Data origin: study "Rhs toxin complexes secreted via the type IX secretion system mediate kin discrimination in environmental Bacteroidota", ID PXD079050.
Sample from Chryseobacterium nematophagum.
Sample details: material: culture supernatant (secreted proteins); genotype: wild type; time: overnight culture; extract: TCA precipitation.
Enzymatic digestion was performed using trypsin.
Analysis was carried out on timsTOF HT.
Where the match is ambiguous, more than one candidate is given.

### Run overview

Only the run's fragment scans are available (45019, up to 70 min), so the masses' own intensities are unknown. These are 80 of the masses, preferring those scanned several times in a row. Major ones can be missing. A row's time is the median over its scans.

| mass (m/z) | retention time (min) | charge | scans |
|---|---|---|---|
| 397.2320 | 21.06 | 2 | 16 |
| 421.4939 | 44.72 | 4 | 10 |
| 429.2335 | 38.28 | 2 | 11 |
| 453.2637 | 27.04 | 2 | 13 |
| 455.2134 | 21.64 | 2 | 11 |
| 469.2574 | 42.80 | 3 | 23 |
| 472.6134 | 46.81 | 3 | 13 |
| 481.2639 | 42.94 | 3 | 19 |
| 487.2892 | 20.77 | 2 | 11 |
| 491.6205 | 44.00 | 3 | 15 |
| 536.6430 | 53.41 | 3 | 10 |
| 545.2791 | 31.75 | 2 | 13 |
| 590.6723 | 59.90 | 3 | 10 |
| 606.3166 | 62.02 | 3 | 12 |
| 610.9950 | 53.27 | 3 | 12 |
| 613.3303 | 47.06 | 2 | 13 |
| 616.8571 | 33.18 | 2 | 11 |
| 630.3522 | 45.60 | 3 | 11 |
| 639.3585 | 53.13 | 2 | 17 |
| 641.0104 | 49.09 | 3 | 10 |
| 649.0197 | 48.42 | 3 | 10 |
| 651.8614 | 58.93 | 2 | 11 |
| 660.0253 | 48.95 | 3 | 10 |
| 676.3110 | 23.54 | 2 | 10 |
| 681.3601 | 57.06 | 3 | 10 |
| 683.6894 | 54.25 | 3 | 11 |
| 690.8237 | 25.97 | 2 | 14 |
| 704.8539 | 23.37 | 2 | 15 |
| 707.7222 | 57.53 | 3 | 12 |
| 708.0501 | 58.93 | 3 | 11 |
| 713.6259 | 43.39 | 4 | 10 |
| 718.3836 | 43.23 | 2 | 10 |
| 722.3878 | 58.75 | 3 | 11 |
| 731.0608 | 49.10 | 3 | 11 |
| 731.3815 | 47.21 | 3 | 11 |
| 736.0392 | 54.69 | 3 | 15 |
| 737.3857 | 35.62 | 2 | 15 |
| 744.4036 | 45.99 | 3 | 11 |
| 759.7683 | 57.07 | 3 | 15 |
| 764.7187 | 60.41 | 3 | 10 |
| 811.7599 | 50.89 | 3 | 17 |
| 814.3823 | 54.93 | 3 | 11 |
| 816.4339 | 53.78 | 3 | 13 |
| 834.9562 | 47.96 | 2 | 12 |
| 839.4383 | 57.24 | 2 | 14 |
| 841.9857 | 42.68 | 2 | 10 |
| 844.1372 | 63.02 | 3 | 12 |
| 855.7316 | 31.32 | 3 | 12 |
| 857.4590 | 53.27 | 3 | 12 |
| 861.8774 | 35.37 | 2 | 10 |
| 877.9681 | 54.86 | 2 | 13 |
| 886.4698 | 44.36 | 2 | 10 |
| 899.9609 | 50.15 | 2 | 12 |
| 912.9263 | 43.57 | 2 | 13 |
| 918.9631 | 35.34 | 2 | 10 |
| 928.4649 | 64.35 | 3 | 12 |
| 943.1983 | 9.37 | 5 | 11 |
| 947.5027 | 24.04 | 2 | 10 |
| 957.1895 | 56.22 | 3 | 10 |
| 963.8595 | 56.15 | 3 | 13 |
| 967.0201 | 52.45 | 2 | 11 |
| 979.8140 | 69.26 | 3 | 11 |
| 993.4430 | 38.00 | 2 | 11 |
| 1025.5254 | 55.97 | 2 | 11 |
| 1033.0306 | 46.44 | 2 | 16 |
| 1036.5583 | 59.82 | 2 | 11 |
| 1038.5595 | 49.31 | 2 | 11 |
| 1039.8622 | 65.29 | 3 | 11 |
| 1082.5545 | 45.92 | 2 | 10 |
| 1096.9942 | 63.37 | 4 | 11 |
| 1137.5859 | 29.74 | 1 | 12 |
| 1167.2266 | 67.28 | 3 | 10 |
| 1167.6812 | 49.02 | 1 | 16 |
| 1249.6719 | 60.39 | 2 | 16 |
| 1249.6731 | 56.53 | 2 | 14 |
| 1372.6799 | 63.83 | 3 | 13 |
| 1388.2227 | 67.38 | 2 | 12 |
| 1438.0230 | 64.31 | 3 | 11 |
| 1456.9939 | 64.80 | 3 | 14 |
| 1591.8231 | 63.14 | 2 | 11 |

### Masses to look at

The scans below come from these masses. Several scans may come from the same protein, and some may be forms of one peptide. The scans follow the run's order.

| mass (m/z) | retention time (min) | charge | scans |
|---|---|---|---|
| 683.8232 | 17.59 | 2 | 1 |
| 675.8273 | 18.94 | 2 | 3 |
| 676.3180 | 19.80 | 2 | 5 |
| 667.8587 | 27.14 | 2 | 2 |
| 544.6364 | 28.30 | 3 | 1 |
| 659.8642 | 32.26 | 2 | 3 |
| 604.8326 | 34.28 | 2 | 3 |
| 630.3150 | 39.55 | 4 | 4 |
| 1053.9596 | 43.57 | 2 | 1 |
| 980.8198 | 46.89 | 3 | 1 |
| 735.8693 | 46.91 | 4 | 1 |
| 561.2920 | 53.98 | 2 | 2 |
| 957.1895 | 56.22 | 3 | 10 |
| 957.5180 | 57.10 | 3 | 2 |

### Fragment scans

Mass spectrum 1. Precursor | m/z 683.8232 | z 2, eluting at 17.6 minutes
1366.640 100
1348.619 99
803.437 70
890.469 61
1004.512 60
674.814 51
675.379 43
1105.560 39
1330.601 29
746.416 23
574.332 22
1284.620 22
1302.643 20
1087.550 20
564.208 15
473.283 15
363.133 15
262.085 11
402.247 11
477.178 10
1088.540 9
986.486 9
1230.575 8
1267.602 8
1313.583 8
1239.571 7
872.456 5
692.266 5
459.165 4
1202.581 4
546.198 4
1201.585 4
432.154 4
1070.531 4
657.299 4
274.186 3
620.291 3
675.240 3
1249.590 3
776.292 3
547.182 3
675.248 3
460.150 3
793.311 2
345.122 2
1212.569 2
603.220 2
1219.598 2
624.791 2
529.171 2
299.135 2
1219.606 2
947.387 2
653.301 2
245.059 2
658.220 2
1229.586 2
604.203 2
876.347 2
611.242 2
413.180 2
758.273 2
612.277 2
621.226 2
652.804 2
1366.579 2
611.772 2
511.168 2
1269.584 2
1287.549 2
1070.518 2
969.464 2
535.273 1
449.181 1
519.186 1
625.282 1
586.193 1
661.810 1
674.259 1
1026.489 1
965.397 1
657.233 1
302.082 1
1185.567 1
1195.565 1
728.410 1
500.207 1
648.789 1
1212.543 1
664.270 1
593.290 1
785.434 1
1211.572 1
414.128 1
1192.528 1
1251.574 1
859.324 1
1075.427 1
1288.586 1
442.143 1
Top candidate: M(+15.99)NTNSGATTAQVR
Confidence: confident
Source protein: T9SS C-terminal target domain-containing protein (D1632_18005, A0A3M7L8A7)
Assignments: {"245.059": "b2-NH3", "262.085": "b2", "274.186": "y2", "299.135": "b3-CH4SO", "345.122": "b3-H2O", "363.133": "b3", "402.247": "y3", "413.180": "b4-CH4SO", "449.181": "a4", "459.165": "b4-H2O", "460.150": "b4-NH3", "473.283": "y4", "477.178": "b4", "500.207": "b5-CH4SO", "546.198": "b5-H2O", "547.182": "b5-NH3", "564.208": "b5", "574.332": "y5", "603.220": "b6-H2O", "604.203": "b6-NH3", "621.226": "b6", "664.270": "a7", "674.259": "b7-H2O", "674.814": "parent-H2O^2+", "675.240": "b7-NH3", "675.379": "y6", "692.266": "b7", "728.410": "y7-H2O", "746.416": "y7", "776.292": "b8-NH3", "785.434": "y8-H2O", "793.311": "b8", "803.437": "y8", "872.456": "y9-H2O", "876.347": "b9-H2O", "890.469": "y9", "947.387": "b10-H2O", "965.397": "b10", "1004.512": "y10", "1087.550": "y11-H2O", "1088.540": "y11-NH3", "1105.560": "y11", "1192.528": "b12", "1201.585": "y12-H2O", "1202.581": "y12-NH3", "1219.606": "y12", "1366.640": "parent"}

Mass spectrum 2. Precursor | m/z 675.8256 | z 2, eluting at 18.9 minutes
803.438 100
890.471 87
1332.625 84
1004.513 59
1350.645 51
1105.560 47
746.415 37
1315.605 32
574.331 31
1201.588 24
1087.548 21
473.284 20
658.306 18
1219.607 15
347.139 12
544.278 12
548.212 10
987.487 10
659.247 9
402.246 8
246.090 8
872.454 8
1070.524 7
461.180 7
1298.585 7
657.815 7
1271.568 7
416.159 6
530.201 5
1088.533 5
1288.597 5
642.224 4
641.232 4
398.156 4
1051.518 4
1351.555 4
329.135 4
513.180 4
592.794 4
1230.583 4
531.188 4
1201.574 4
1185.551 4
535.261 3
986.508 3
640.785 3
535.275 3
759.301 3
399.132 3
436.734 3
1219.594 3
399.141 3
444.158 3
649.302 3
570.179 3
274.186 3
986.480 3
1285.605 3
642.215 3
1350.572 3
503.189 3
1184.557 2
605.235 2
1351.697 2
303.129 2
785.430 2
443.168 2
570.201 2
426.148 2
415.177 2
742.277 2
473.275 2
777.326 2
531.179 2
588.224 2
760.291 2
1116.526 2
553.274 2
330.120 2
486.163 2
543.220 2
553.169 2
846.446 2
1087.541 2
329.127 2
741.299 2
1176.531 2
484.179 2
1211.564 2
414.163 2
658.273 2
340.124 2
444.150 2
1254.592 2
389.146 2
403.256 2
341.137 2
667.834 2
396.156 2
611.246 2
Compared with scan 1, this peptide measures about 16.00 Da lighter. The peaks in common include that scan's y4, y5, y7, y8, y9, y10, y11 and y12. Moved by the same mass: that scan's b2 to 246.090, b3 to 347.139, b4 to 461.180, b5 to 548.212, b6 to 605.235.
Top candidate: MNTNSGATTAQVR
Confidence: confident
Source protein: T9SS C-terminal target domain-containing protein (D1632_18005, A0A3M7L8A7)
Assignments: {"246.090": "b2", "274.186": "y2", "303.129": "internal-TNS", "329.127": "b3-H2O", "347.139": "b3", "402.246": "y3", "436.734": "y9-H2O^2+", "443.168": "b4-H2O", "444.158": "b4-NH3", "461.180": "b4", "473.284": "y4", "530.201": "b5-H2O", "531.188": "b5-NH3", "544.278": "y11-H2O^2+", "548.212": "b5", "574.331": "y5", "605.235": "b6", "659.247": "b7-NH3", "746.415": "y7", "760.291": "b8-NH3", "777.326": "b8", "785.430": "y8-H2O", "803.438": "y8", "872.454": "y9-H2O", "890.471": "y9", "986.508": "y10-H2O", "987.487": "y10-NH3", "1004.513": "y10", "1087.548": "y11-H2O", "1088.533": "y11-NH3", "1105.560": "y11", "1176.531": "b12", "1201.588": "y12-H2O", "1219.607": "y12", "1350.645": "parent"}

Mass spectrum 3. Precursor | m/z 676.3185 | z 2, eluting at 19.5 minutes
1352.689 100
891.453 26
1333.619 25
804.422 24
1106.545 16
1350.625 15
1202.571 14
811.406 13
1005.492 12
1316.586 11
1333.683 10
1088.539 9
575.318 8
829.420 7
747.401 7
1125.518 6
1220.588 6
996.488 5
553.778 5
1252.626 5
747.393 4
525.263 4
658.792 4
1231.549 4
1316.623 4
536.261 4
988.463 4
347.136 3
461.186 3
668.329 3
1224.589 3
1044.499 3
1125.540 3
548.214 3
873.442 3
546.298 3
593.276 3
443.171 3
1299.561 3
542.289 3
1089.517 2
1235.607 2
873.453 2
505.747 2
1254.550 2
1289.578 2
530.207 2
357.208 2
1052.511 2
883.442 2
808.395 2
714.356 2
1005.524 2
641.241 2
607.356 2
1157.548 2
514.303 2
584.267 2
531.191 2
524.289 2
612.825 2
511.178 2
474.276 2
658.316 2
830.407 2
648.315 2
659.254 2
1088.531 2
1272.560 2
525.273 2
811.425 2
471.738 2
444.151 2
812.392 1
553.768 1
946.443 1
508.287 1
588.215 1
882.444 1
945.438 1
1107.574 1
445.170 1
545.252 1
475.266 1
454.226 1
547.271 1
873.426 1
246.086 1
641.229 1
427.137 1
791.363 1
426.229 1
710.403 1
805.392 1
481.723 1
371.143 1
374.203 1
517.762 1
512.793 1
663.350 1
Relative to scan 2, this peptide measures about 0.99 Da heavier. The peaks in common include scan 2's b2, b3, b4 and b5. Moved by the same mass: scan 2's y4 to 474.276, y5 to 575.318, y7 to 747.401, y8 to 804.422, y9 to 891.453.
Top candidate: MNTNSGATTAQ(+0.98)VR
Confidence: fairly confident
Source protein: T9SS C-terminal target domain-containing protein (D1632_18005, A0A3M7L8A7)
Assignments: {"246.086": "b2", "347.136": "b3", "374.203": "y7^2+", "443.171": "b4-H2O", "444.151": "b4-NH3", "461.186": "b4", "474.276": "y4", "530.207": "b5-H2O", "531.191": "b5-NH3", "545.252": "y11-NH3^2+", "548.214": "b5", "553.778": "y11^2+", "575.318": "y5", "588.215": "b6-NH3", "659.254": "b7-NH3", "747.401": "y7", "804.422": "y8", "873.442": "y9-H2O", "891.453": "y9", "988.463": "y10-NH3", "1005.492": "y10", "1088.531": "y11-H2O", "1089.517": "y11-NH3", "1106.545": "y11", "1202.571": "y12-H2O", "1220.588": "y12"}

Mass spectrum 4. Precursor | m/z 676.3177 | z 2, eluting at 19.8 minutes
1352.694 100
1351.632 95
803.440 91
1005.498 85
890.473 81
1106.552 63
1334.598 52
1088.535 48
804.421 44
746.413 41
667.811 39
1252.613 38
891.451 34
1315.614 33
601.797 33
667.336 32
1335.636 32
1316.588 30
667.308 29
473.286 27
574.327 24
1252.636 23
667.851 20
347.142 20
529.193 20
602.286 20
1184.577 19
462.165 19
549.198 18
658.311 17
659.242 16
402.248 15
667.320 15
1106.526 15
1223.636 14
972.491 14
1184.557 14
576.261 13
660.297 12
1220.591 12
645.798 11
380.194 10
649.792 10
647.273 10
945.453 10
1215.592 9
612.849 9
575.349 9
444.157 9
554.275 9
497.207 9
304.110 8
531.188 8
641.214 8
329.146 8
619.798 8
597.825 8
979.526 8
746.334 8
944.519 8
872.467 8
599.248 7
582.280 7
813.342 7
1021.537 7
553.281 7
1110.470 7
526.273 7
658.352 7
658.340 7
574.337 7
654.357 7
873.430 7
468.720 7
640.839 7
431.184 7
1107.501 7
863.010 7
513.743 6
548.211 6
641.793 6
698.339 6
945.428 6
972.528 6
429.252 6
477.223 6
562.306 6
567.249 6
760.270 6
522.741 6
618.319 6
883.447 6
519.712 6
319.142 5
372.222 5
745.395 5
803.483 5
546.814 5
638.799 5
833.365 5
The same precursor as scan 3 and at about the same time. A modification may sit on another residue here, which would move the fragments between the two sites. The peaks in common include scan 3's b3, y10, y11 and y12.
Top candidate: MNTN(+0.98)SGATTAQVR
Confidence: confident
Source protein: T9SS C-terminal target domain-containing protein (D1632_18005, A0A3M7L8A7)
Assignments: {"319.142": "a3", "347.142": "b3", "402.248": "y3", "444.157": "b4-H2O", "462.165": "b4", "473.286": "y4", "531.188": "b5-H2O", "549.198": "b5", "574.327": "y5", "601.797": "y12-H2O^2+", "602.286": "y12-NH3^2+", "658.352": "y6-NH3", "659.242": "b7-H2O", "667.308": "parent-H2O^2+", "667.811": "parent-NH3^2+", "746.413": "y7", "803.440": "y8", "872.467": "y9-H2O", "890.473": "y9", "1005.498": "y10", "1088.535": "y11-H2O", "1106.552": "y11", "1220.591": "y12", "1351.632": "parent"}

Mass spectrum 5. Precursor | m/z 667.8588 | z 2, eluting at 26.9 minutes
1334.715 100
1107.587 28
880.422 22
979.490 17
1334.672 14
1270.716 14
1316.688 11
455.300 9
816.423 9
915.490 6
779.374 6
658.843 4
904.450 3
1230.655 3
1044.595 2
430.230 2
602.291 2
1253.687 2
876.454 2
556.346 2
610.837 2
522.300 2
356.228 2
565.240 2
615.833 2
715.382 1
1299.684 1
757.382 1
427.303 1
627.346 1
Top candidate: NIKVTITDM(+15.99)AGR
Confidence: confident
Source protein: T9SS C-terminal target domain-containing protein (D1632_18005, A0A3M7L8A7)
Assignments: {"356.228": "b3", "427.303": "a4", "455.300": "b4", "556.346": "b5", "565.240": "y5", "602.291": "y6-CH4SO", "610.837": "y11^2+", "779.374": "y7", "816.423": "y8-CH4SO", "880.422": "y8", "915.490": "y9-CH4SO", "979.490": "y9", "1107.587": "y10", "1334.715": "parent"}

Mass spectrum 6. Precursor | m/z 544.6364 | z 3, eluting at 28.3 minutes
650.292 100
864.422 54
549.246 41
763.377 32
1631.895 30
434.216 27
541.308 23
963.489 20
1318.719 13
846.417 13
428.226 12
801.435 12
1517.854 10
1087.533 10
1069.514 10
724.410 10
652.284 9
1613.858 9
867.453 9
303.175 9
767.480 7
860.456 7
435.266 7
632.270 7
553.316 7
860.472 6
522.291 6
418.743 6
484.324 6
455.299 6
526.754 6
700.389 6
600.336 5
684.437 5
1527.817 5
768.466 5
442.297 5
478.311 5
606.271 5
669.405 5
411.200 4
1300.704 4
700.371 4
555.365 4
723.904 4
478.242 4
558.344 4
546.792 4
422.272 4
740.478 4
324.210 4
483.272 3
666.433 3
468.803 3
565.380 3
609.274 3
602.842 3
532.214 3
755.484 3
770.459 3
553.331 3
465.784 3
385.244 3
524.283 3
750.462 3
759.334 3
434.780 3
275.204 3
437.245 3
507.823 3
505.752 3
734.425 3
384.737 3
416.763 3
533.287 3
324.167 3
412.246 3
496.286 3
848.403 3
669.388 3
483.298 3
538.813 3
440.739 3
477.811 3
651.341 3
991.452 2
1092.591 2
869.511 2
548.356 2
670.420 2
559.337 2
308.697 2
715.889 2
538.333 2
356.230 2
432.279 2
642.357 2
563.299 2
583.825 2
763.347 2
Top candidate: NAKNIKVTITDMAGR
Confidence: confident
Source protein: T9SS C-terminal target domain-containing protein (D1632_18005, A0A3M7L8A7)
Assignments: {"303.175": "y3", "356.230": "internal-KNI", "384.737": "b7^2+", "411.200": "b4-NH3", "428.226": "b4", "434.216": "y4", "435.266": "b8^2+", "455.299": "internal-NIKV", "483.298": "b9-NH3^2+", "484.324": "internal-KNIK", "524.283": "b5-NH3", "532.214": "y5-NH3", "541.308": "b5", "549.246": "y5", "602.842": "y11^2+", "632.270": "y6-H2O", "650.292": "y6", "651.341": "y12-NH3^2+", "669.405": "b6", "723.904": "y13^2+", "740.478": "a7", "750.462": "b7-H2O", "763.377": "y7", "768.466": "b7", "846.417": "y8-H2O", "864.422": "y8", "869.511": "b8", "963.489": "y9", "1300.704": "y12-H2O", "1318.719": "y12", "1517.854": "y14", "1631.895": "parent"}

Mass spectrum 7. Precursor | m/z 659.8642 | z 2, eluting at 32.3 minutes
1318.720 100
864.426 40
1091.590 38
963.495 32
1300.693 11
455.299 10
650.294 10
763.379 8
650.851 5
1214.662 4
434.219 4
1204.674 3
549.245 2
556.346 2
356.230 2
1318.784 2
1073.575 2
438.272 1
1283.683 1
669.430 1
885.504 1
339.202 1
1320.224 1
Against scan 5, the neutral mass is about 15.99 Da lighter. Shared peaks include scan 5's b3, b4 and b5. Moved by the same mass: scan 5's y5 to 549.245, y7 to 763.379, y8 to 864.426, y9 to 963.495, y10 to 1091.590.
Top candidate: NIKVTITDMAGR
Confidence: confident
Source protein: T9SS C-terminal target domain-containing protein (D1632_18005, A0A3M7L8A7)
Assignments: {"339.202": "b3-NH3", "356.230": "b3", "434.219": "y4", "438.272": "b4-NH3", "455.299": "b4", "549.245": "y5", "556.346": "b5", "650.294": "y6", "650.851": "parent-H2O^2+", "669.430": "b6", "763.379": "y7", "864.426": "y8", "885.504": "b8", "963.495": "y9", "1073.575": "y10-H2O", "1091.590": "y10", "1204.674": "y11", "1318.720": "parent"}

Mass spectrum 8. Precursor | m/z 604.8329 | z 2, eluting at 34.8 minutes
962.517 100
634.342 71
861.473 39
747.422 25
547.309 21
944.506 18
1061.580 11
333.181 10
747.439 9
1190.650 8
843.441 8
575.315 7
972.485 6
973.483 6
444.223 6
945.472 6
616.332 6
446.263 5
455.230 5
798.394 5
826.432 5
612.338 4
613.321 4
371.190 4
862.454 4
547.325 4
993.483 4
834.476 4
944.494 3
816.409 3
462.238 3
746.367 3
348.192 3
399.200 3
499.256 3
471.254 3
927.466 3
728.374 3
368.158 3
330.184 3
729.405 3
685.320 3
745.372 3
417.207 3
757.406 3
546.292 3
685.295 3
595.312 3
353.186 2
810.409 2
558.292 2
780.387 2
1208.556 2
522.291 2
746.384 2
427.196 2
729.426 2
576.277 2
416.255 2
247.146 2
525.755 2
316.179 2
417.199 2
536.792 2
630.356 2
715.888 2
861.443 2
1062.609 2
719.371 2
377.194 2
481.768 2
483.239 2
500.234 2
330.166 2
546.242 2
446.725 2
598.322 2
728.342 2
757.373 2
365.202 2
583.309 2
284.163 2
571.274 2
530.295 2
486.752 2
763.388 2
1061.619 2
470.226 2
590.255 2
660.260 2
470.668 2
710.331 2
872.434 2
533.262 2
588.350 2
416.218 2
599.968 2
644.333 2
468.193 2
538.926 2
Top candidate: FVTNLSTIDAK
Confidence: confident
Source protein: T9SS C-terminal target domain-containing protein (D1632_18005, A0A3M7L8A7)
Assignments: {"247.146": "b2", "330.166": "internal-TID", "330.184": "b3-H2O", "333.181": "y3", "348.192": "b3", "416.218": "internal-TNLS", "417.199": "internal-STID", "444.223": "b4-H2O", "446.263": "y4", "462.238": "b4", "481.768": "y9^2+", "522.291": "y10-H2O^2+", "547.309": "y5", "547.325": "a5", "558.292": "b5-NH3", "575.315": "b5", "616.332": "y6-H2O", "634.342": "y6", "644.333": "b6-H2O", "729.405": "y7-H2O", "746.367": "b7-NH3", "747.422": "y7", "763.388": "b7", "843.441": "y8-H2O", "861.473": "y8", "944.506": "y9-H2O", "945.472": "y9-NH3", "962.517": "y9", "973.483": "b9-H2O", "1061.580": "y10"}

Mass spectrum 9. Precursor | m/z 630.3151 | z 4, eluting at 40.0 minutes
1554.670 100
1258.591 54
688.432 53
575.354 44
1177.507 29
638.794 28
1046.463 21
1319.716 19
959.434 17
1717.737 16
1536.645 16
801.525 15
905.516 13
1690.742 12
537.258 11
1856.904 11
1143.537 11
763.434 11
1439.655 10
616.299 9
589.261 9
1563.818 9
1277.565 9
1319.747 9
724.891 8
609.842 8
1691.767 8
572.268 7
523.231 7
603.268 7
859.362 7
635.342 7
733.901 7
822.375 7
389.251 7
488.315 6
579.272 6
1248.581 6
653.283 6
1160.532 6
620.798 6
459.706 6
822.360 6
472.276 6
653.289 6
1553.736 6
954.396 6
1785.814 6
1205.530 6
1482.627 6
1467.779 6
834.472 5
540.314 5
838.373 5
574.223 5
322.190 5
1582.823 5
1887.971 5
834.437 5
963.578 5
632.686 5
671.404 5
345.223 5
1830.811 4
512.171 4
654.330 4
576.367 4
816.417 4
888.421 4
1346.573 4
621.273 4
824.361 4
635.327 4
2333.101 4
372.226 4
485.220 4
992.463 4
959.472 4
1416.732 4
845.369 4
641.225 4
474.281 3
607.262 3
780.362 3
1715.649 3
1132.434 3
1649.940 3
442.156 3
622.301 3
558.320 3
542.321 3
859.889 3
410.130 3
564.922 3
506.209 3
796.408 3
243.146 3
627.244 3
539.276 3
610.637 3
Top candidate: AHLTDDQHQMVYDYLISVNKK
Confidence: confident
Source protein: Cytochrome C (D1631_04240, A0A3M7TCC1)
Assignments: {"243.146": "internal-NK", "322.190": "b3", "372.226": "y3-NH3", "389.251": "y3", "459.706": "b8^2+", "474.281": "y8-NH3^2+", "488.315": "y4", "540.314": "y9^2+", "558.320": "y5-NH3", "575.354": "y5", "589.261": "b10^2+", "638.794": "b11^2+", "653.289": "b6", "671.404": "y6-NH3", "688.432": "y6", "801.525": "y7", "816.417": "y20^3+", "859.362": "b14^2+", "1046.463": "b9", "1177.507": "b10", "1439.655": "b12", "1536.645": "b13-H2O", "1554.670": "b13", "1582.823": "y13-H2O", "1717.737": "b14", "1830.811": "b15"}

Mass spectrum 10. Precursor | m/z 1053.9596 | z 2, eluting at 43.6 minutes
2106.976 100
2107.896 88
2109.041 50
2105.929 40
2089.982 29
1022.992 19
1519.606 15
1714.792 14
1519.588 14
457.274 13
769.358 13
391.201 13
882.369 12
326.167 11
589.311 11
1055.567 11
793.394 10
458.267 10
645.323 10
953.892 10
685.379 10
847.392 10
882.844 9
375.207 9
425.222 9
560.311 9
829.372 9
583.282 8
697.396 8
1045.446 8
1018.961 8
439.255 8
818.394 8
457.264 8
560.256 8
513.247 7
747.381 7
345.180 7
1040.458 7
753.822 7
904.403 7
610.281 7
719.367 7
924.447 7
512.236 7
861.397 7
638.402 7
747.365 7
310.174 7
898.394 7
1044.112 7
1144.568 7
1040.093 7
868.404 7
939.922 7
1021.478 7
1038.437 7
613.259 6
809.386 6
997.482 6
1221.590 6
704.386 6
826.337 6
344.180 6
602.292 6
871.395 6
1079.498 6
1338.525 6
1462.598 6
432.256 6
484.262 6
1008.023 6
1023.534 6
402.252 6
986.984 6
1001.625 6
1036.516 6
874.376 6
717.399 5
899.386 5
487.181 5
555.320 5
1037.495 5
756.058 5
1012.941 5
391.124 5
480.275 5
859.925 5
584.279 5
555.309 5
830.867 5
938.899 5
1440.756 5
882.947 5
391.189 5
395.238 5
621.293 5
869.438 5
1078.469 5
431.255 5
Top candidate: ETILMGSDTTC(+57.02)EWASDYK
Confidence: fairly confident
Source protein: VOC family protein (D1632_08865, A0A3M7LAD9)
Assignments: {"310.174": "y2", "326.167": "b3-H2O", "344.180": "b3", "439.255": "b4-H2O", "457.264": "b4", "512.236": "y4", "583.282": "y5", "645.323": "b6", "769.358": "y6", "829.372": "b8-H2O", "847.392": "b8", "882.369": "y15^2+", "898.394": "y7", "938.899": "y16^2+", "1045.446": "parent-NH3^2+", "1462.598": "y12", "1519.606": "y13"}

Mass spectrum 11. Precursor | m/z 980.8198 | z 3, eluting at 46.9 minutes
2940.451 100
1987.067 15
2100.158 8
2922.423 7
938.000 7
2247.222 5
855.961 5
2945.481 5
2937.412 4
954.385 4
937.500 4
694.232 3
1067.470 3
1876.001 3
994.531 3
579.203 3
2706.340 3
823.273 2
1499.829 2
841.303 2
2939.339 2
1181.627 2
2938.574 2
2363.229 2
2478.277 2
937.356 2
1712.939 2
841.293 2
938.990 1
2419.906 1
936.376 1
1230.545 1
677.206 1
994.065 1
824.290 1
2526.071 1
Top candidate: FSDNDDFIIYPNPTTAHQDIFIKTK
Confidence: fairly confident
Source protein: T9SS C-terminal target domain-containing protein (D1632_18005, A0A3M7L8A7)
Assignments: {"579.203": "b5", "677.206": "b6-NH3", "694.232": "b6", "841.303": "b7", "855.961": "y15^2+", "936.376": "b8-H2O", "937.356": "b8-NH3", "937.500": "y16^2+", "938.000": "y16^2+ isotope", "954.385": "b8", "1067.470": "b9", "1181.627": "y20^2+", "1230.545": "b10", "1499.829": "y13", "1987.067": "y17", "2100.158": "y18", "2247.222": "y19", "2706.340": "y23", "2940.451": "parent"}

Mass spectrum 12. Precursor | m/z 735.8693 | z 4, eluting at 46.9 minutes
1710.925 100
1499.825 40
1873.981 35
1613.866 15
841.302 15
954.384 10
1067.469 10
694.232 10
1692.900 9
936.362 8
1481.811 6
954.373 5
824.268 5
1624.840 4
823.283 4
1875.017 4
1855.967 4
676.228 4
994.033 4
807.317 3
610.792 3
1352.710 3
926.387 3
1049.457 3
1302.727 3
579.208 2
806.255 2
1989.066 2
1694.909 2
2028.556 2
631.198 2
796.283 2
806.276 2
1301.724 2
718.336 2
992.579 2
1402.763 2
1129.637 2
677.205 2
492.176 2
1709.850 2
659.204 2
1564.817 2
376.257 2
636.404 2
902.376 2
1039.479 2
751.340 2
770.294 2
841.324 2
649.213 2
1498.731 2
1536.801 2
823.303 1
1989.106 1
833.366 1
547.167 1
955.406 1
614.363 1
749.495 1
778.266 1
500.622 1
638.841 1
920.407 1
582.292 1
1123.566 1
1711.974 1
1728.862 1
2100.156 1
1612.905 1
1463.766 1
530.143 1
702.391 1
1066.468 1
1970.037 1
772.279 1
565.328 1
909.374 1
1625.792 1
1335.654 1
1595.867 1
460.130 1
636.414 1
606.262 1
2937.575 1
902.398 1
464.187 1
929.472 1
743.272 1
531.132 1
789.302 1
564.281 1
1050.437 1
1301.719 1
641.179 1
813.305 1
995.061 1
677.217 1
Same neutral mass as scan 11, in a different charge state and at about the same time. Shared peaks include that scan's b5, b6, b7, b8, b9, y13 and y18.
Top candidate: FSDNDDFIIYPNPTTAHQDIFIKTK
Confidence: confident
Source protein: T9SS C-terminal target domain-containing protein (D1632_18005, A0A3M7L8A7)
Assignments: {"376.257": "y3", "460.130": "internal-DNDD", "464.187": "b4", "492.176": "internal-NDDF", "500.622": "y13^3+", "565.328": "y9^2+", "579.208": "b5", "582.292": "internal-PNPTTA", "636.404": "y5", "676.228": "b6-H2O", "677.205": "b6-NH3", "694.232": "b6", "749.495": "y6", "813.305": "a7", "823.283": "b7-H2O", "824.268": "b7-NH3", "841.302": "b7", "926.387": "a8", "936.362": "b8-H2O", "954.384": "b8", "992.579": "y8", "994.033": "y17^2+", "1039.479": "a9", "1049.457": "b9-H2O", "1050.437": "b9-NH3", "1067.469": "b9", "1129.637": "y9", "1301.719": "y11", "1402.763": "y12", "1481.811": "y13-H2O", "1499.825": "y13", "1595.867": "y14-H2O", "1613.866": "y14", "1692.900": "y15-H2O", "1710.925": "y15", "1855.967": "y16-H2O", "1873.981": "y16", "1970.037": "y17-NH3", "2100.156": "y18"}

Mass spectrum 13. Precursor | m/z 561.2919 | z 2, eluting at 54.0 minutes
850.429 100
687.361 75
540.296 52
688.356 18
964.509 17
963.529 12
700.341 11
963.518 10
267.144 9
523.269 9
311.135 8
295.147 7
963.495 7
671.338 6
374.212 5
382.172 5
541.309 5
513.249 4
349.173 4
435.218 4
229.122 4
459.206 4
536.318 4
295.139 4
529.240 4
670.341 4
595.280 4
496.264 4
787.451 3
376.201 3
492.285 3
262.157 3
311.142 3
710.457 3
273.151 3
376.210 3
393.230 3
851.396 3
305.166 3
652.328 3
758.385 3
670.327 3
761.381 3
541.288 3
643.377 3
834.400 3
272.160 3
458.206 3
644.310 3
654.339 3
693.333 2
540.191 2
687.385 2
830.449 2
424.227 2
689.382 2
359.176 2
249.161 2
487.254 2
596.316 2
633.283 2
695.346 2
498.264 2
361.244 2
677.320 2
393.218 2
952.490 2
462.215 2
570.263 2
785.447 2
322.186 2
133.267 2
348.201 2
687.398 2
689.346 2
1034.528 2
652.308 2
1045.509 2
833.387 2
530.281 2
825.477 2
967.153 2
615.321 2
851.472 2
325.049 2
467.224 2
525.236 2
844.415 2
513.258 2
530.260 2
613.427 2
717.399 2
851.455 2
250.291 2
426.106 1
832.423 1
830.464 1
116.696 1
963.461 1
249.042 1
Top candidate: SALYFFAFR
Confidence: confident
Source protein: T9SS C-terminal target domain-containing protein (D1632_18005, A0A3M7L8A7)
Assignments: {"272.160": "b3", "305.166": "y2-NH3", "322.186": "y2", "376.201": "y3-NH3", "393.230": "y3", "435.218": "b4", "458.206": "internal-YFF", "513.249": "internal-FFAF", "523.269": "y4-NH3", "540.296": "y4", "670.341": "y5-NH3", "687.361": "y5", "833.387": "y6-NH3", "850.429": "y6", "963.518": "y7", "1034.528": "y8"}

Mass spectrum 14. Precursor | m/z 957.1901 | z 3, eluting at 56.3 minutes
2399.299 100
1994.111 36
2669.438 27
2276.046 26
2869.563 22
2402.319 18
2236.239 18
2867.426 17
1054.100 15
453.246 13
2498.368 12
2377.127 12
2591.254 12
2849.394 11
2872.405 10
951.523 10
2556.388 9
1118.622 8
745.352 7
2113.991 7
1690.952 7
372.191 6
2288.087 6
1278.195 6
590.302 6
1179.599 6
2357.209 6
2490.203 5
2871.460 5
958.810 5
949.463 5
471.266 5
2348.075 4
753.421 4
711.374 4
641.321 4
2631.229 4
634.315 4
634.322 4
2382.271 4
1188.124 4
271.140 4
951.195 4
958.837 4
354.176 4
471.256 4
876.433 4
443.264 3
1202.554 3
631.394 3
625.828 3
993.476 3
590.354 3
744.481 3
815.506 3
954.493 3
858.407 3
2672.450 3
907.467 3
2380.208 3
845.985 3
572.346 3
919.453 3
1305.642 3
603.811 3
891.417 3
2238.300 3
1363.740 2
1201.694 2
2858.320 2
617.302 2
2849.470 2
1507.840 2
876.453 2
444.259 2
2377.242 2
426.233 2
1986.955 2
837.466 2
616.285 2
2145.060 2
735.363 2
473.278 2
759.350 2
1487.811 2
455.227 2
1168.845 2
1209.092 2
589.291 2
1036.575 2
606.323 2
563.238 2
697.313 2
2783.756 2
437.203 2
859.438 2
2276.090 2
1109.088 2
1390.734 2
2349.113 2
Top candidate: TVNGVYEIPVVVHVIAPTGASLGTAYNK
Confidence: fairly confident
Source protein: T9SS C-terminal target domain-containing protein (D1632_18005, A0A3M7L8A7)
Assignments: {"271.140": "internal-VNG", "354.176": "b4-H2O", "372.191": "b4", "443.264": "a5", "453.246": "b5-H2O", "471.256": "b5", "590.302": "y12^2+", "606.323": "a6", "617.302": "b6-NH3", "625.828": "y13^2+", "631.394": "internal-PVVVHV", "634.322": "b6", "745.352": "b7-H2O", "837.466": "b16-NH3^2+", "845.985": "b16^2+", "876.453": "b8", "907.467": "y9-NH3", "951.195": "parent-H2O^3+", "951.523": "parent-NH3^3+", "1054.100": "y21^2+", "1118.622": "y22^2+", "1179.599": "y12", "1278.195": "y25^2+", "1363.740": "y14", "1390.734": "b13-NH3", "1690.952": "b16", "1994.111": "y20", "2236.239": "y22", "2382.271": "y23-NH3", "2399.299": "y23", "2498.368": "y24", "2669.438": "y26", "2869.563": "parent"}

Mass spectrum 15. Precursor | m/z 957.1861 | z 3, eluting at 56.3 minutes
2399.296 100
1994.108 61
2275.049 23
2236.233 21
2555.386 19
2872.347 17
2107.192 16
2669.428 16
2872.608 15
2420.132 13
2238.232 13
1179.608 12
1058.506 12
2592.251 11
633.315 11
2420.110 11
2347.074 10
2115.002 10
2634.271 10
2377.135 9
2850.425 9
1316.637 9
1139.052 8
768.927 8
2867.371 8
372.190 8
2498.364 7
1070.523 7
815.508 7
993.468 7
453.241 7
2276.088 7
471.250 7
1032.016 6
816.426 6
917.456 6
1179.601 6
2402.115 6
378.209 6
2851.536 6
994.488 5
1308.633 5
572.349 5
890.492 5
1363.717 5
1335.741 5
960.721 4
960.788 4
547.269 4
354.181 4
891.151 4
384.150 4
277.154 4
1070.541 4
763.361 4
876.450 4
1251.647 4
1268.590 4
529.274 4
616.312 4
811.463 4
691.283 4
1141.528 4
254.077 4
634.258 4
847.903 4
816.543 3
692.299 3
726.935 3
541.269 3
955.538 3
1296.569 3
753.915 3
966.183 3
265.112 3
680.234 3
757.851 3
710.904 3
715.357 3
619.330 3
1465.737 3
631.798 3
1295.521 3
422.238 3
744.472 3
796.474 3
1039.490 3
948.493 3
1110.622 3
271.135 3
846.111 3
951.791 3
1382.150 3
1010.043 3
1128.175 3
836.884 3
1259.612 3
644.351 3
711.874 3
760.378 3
The same precursor as scan 14 and at about the same time. Recurring here: scan 14's b8, y12, y14, y20, y22, y23, y24 and y26.
Top candidate: TVNGVYEIPVVVHVIAPTGASLGTAYNK
Confidence: fairly confident
Source protein: T9SS C-terminal target domain-containing protein (D1632_18005, A0A3M7L8A7)
Assignments: {"354.181": "b4-H2O", "372.190": "b4", "453.241": "b5-H2O", "616.312": "b6-H2O", "753.915": "b14^2+", "763.361": "b7", "876.450": "b8", "890.492": "y18-H2O^2+", "1179.601": "y12", "1363.717": "y14", "1994.108": "y20", "2107.192": "y21", "2236.233": "y22", "2399.296": "y23", "2498.364": "y24", "2555.386": "y25", "2669.428": "y26"}

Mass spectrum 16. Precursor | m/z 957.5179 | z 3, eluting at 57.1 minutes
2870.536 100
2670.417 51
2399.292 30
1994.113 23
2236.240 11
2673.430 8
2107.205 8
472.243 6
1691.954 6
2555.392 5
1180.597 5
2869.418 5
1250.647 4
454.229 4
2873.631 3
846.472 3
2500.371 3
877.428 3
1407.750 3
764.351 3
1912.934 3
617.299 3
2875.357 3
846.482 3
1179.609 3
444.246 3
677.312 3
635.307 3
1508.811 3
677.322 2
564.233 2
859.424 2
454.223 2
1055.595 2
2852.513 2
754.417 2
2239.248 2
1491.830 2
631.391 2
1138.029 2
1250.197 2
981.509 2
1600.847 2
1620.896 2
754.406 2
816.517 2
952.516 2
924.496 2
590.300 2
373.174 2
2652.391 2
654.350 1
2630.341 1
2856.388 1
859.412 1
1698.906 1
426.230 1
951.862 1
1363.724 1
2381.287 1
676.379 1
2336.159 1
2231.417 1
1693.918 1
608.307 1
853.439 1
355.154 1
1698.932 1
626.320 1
Relative to scan 14, this peptide measures about 0.98 Da heavier. The peaks in common include that scan's y12, y12^2+, y14, y20, y22 and y23. Moved by the same mass: that scan's b4 to 373.174, b5 to 472.243, b6 to 635.307, b8 to 877.428, b16 to 1691.954.
Top candidate: TVN(+0.98)GVYEIPVVVHVIAPTGASLGTAYNK
Confidence: fairly confident
Source protein: T9SS C-terminal target domain-containing protein (D1632_18005, A0A3M7L8A7)
Assignments: {"355.154": "b4-H2O", "373.174": "b4", "444.246": "a5", "454.229": "b5-H2O", "472.243": "b5", "590.300": "y12^2+", "617.299": "b6-H2O", "631.391": "internal-PVVVHV", "635.307": "b6", "754.406": "b14^2+", "764.351": "b7", "846.472": "b16^2+", "853.439": "y8", "859.424": "b8-H2O", "877.428": "b8", "924.496": "y9", "981.509": "y10", "1179.609": "y12", "1250.647": "y13", "1363.724": "y14", "1620.896": "b15", "1691.954": "b16", "1698.906": "y17", "1994.113": "y20", "2107.205": "y21", "2236.240": "y22", "2381.287": "y23-H2O", "2399.292": "y23", "2555.392": "y25", "2652.391": "y26-H2O", "2670.417": "y26", "2870.536": "parent"}

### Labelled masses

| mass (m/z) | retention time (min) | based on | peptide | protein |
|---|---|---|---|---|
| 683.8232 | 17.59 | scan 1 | M(+15.99)NTNSGATTAQVR | T9SS C-terminal target domain-containing protein (A0A3M7L8A7) |
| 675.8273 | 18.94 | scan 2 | MNTNSGATTAQVR | T9SS C-terminal target domain-containing protein (A0A3M7L8A7) |
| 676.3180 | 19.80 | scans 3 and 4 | MNTN(+0.98)SGATTAQVR | T9SS C-terminal target domain-containing protein (A0A3M7L8A7) |
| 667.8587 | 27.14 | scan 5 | NIKVTITDM(+15.99)AGR | T9SS C-terminal target domain-containing protein (A0A3M7L8A7) |
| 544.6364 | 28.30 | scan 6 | NAKNIKVTITDMAGR | T9SS C-terminal target domain-containing protein (A0A3M7L8A7) |
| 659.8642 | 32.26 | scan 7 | NIKVTITDMAGR | T9SS C-terminal target domain-containing protein (A0A3M7L8A7) |
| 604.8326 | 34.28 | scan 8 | FVTNLSTIDAK | T9SS C-terminal target domain-containing protein (A0A3M7L8A7) |
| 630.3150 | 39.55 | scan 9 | AHLTDDQHQMVYDYLISVNKK | Cytochrome C (A0A3M7TCC1) |
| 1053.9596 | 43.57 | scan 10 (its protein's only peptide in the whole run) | ETILMGSDTTC(+57.02)EWASDYK | VOC family protein (A0A3M7LAD9) (rests on one peptide) |
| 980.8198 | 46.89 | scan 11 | FSDNDDFIIYPNPTTAHQDIFIKTK | T9SS C-terminal target domain-containing protein (A0A3M7L8A7) |
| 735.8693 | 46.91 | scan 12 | FSDNDDFIIYPNPTTAHQDIFIKTK | T9SS C-terminal target domain-containing protein (A0A3M7L8A7) |
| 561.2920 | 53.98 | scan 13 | SALYFFAFR | T9SS C-terminal target domain-containing protein (A0A3M7L8A7) |
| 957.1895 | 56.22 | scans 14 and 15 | TVNGVYEIPVVVHVIAPTGASLGTAYNK | T9SS C-terminal target domain-containing protein (A0A3M7L8A7) |
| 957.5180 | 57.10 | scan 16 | TVN(+0.98)GVYEIPVVVHVIAPTGASLGTAYNK | T9SS C-terminal target domain-containing protein (A0A3M7L8A7) |

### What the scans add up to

- Scans 1, 2, 3, 4, 5, 6, 7, 8, 11, 12, 13, 14, 15 and 16: 7 peptides of T9SS C-terminal target domain-containing protein (D1632_18005, A0A3M7L8A7). These scans cover residues 68-95, 168-180, 340-348 and 530-580 of its 624 residues.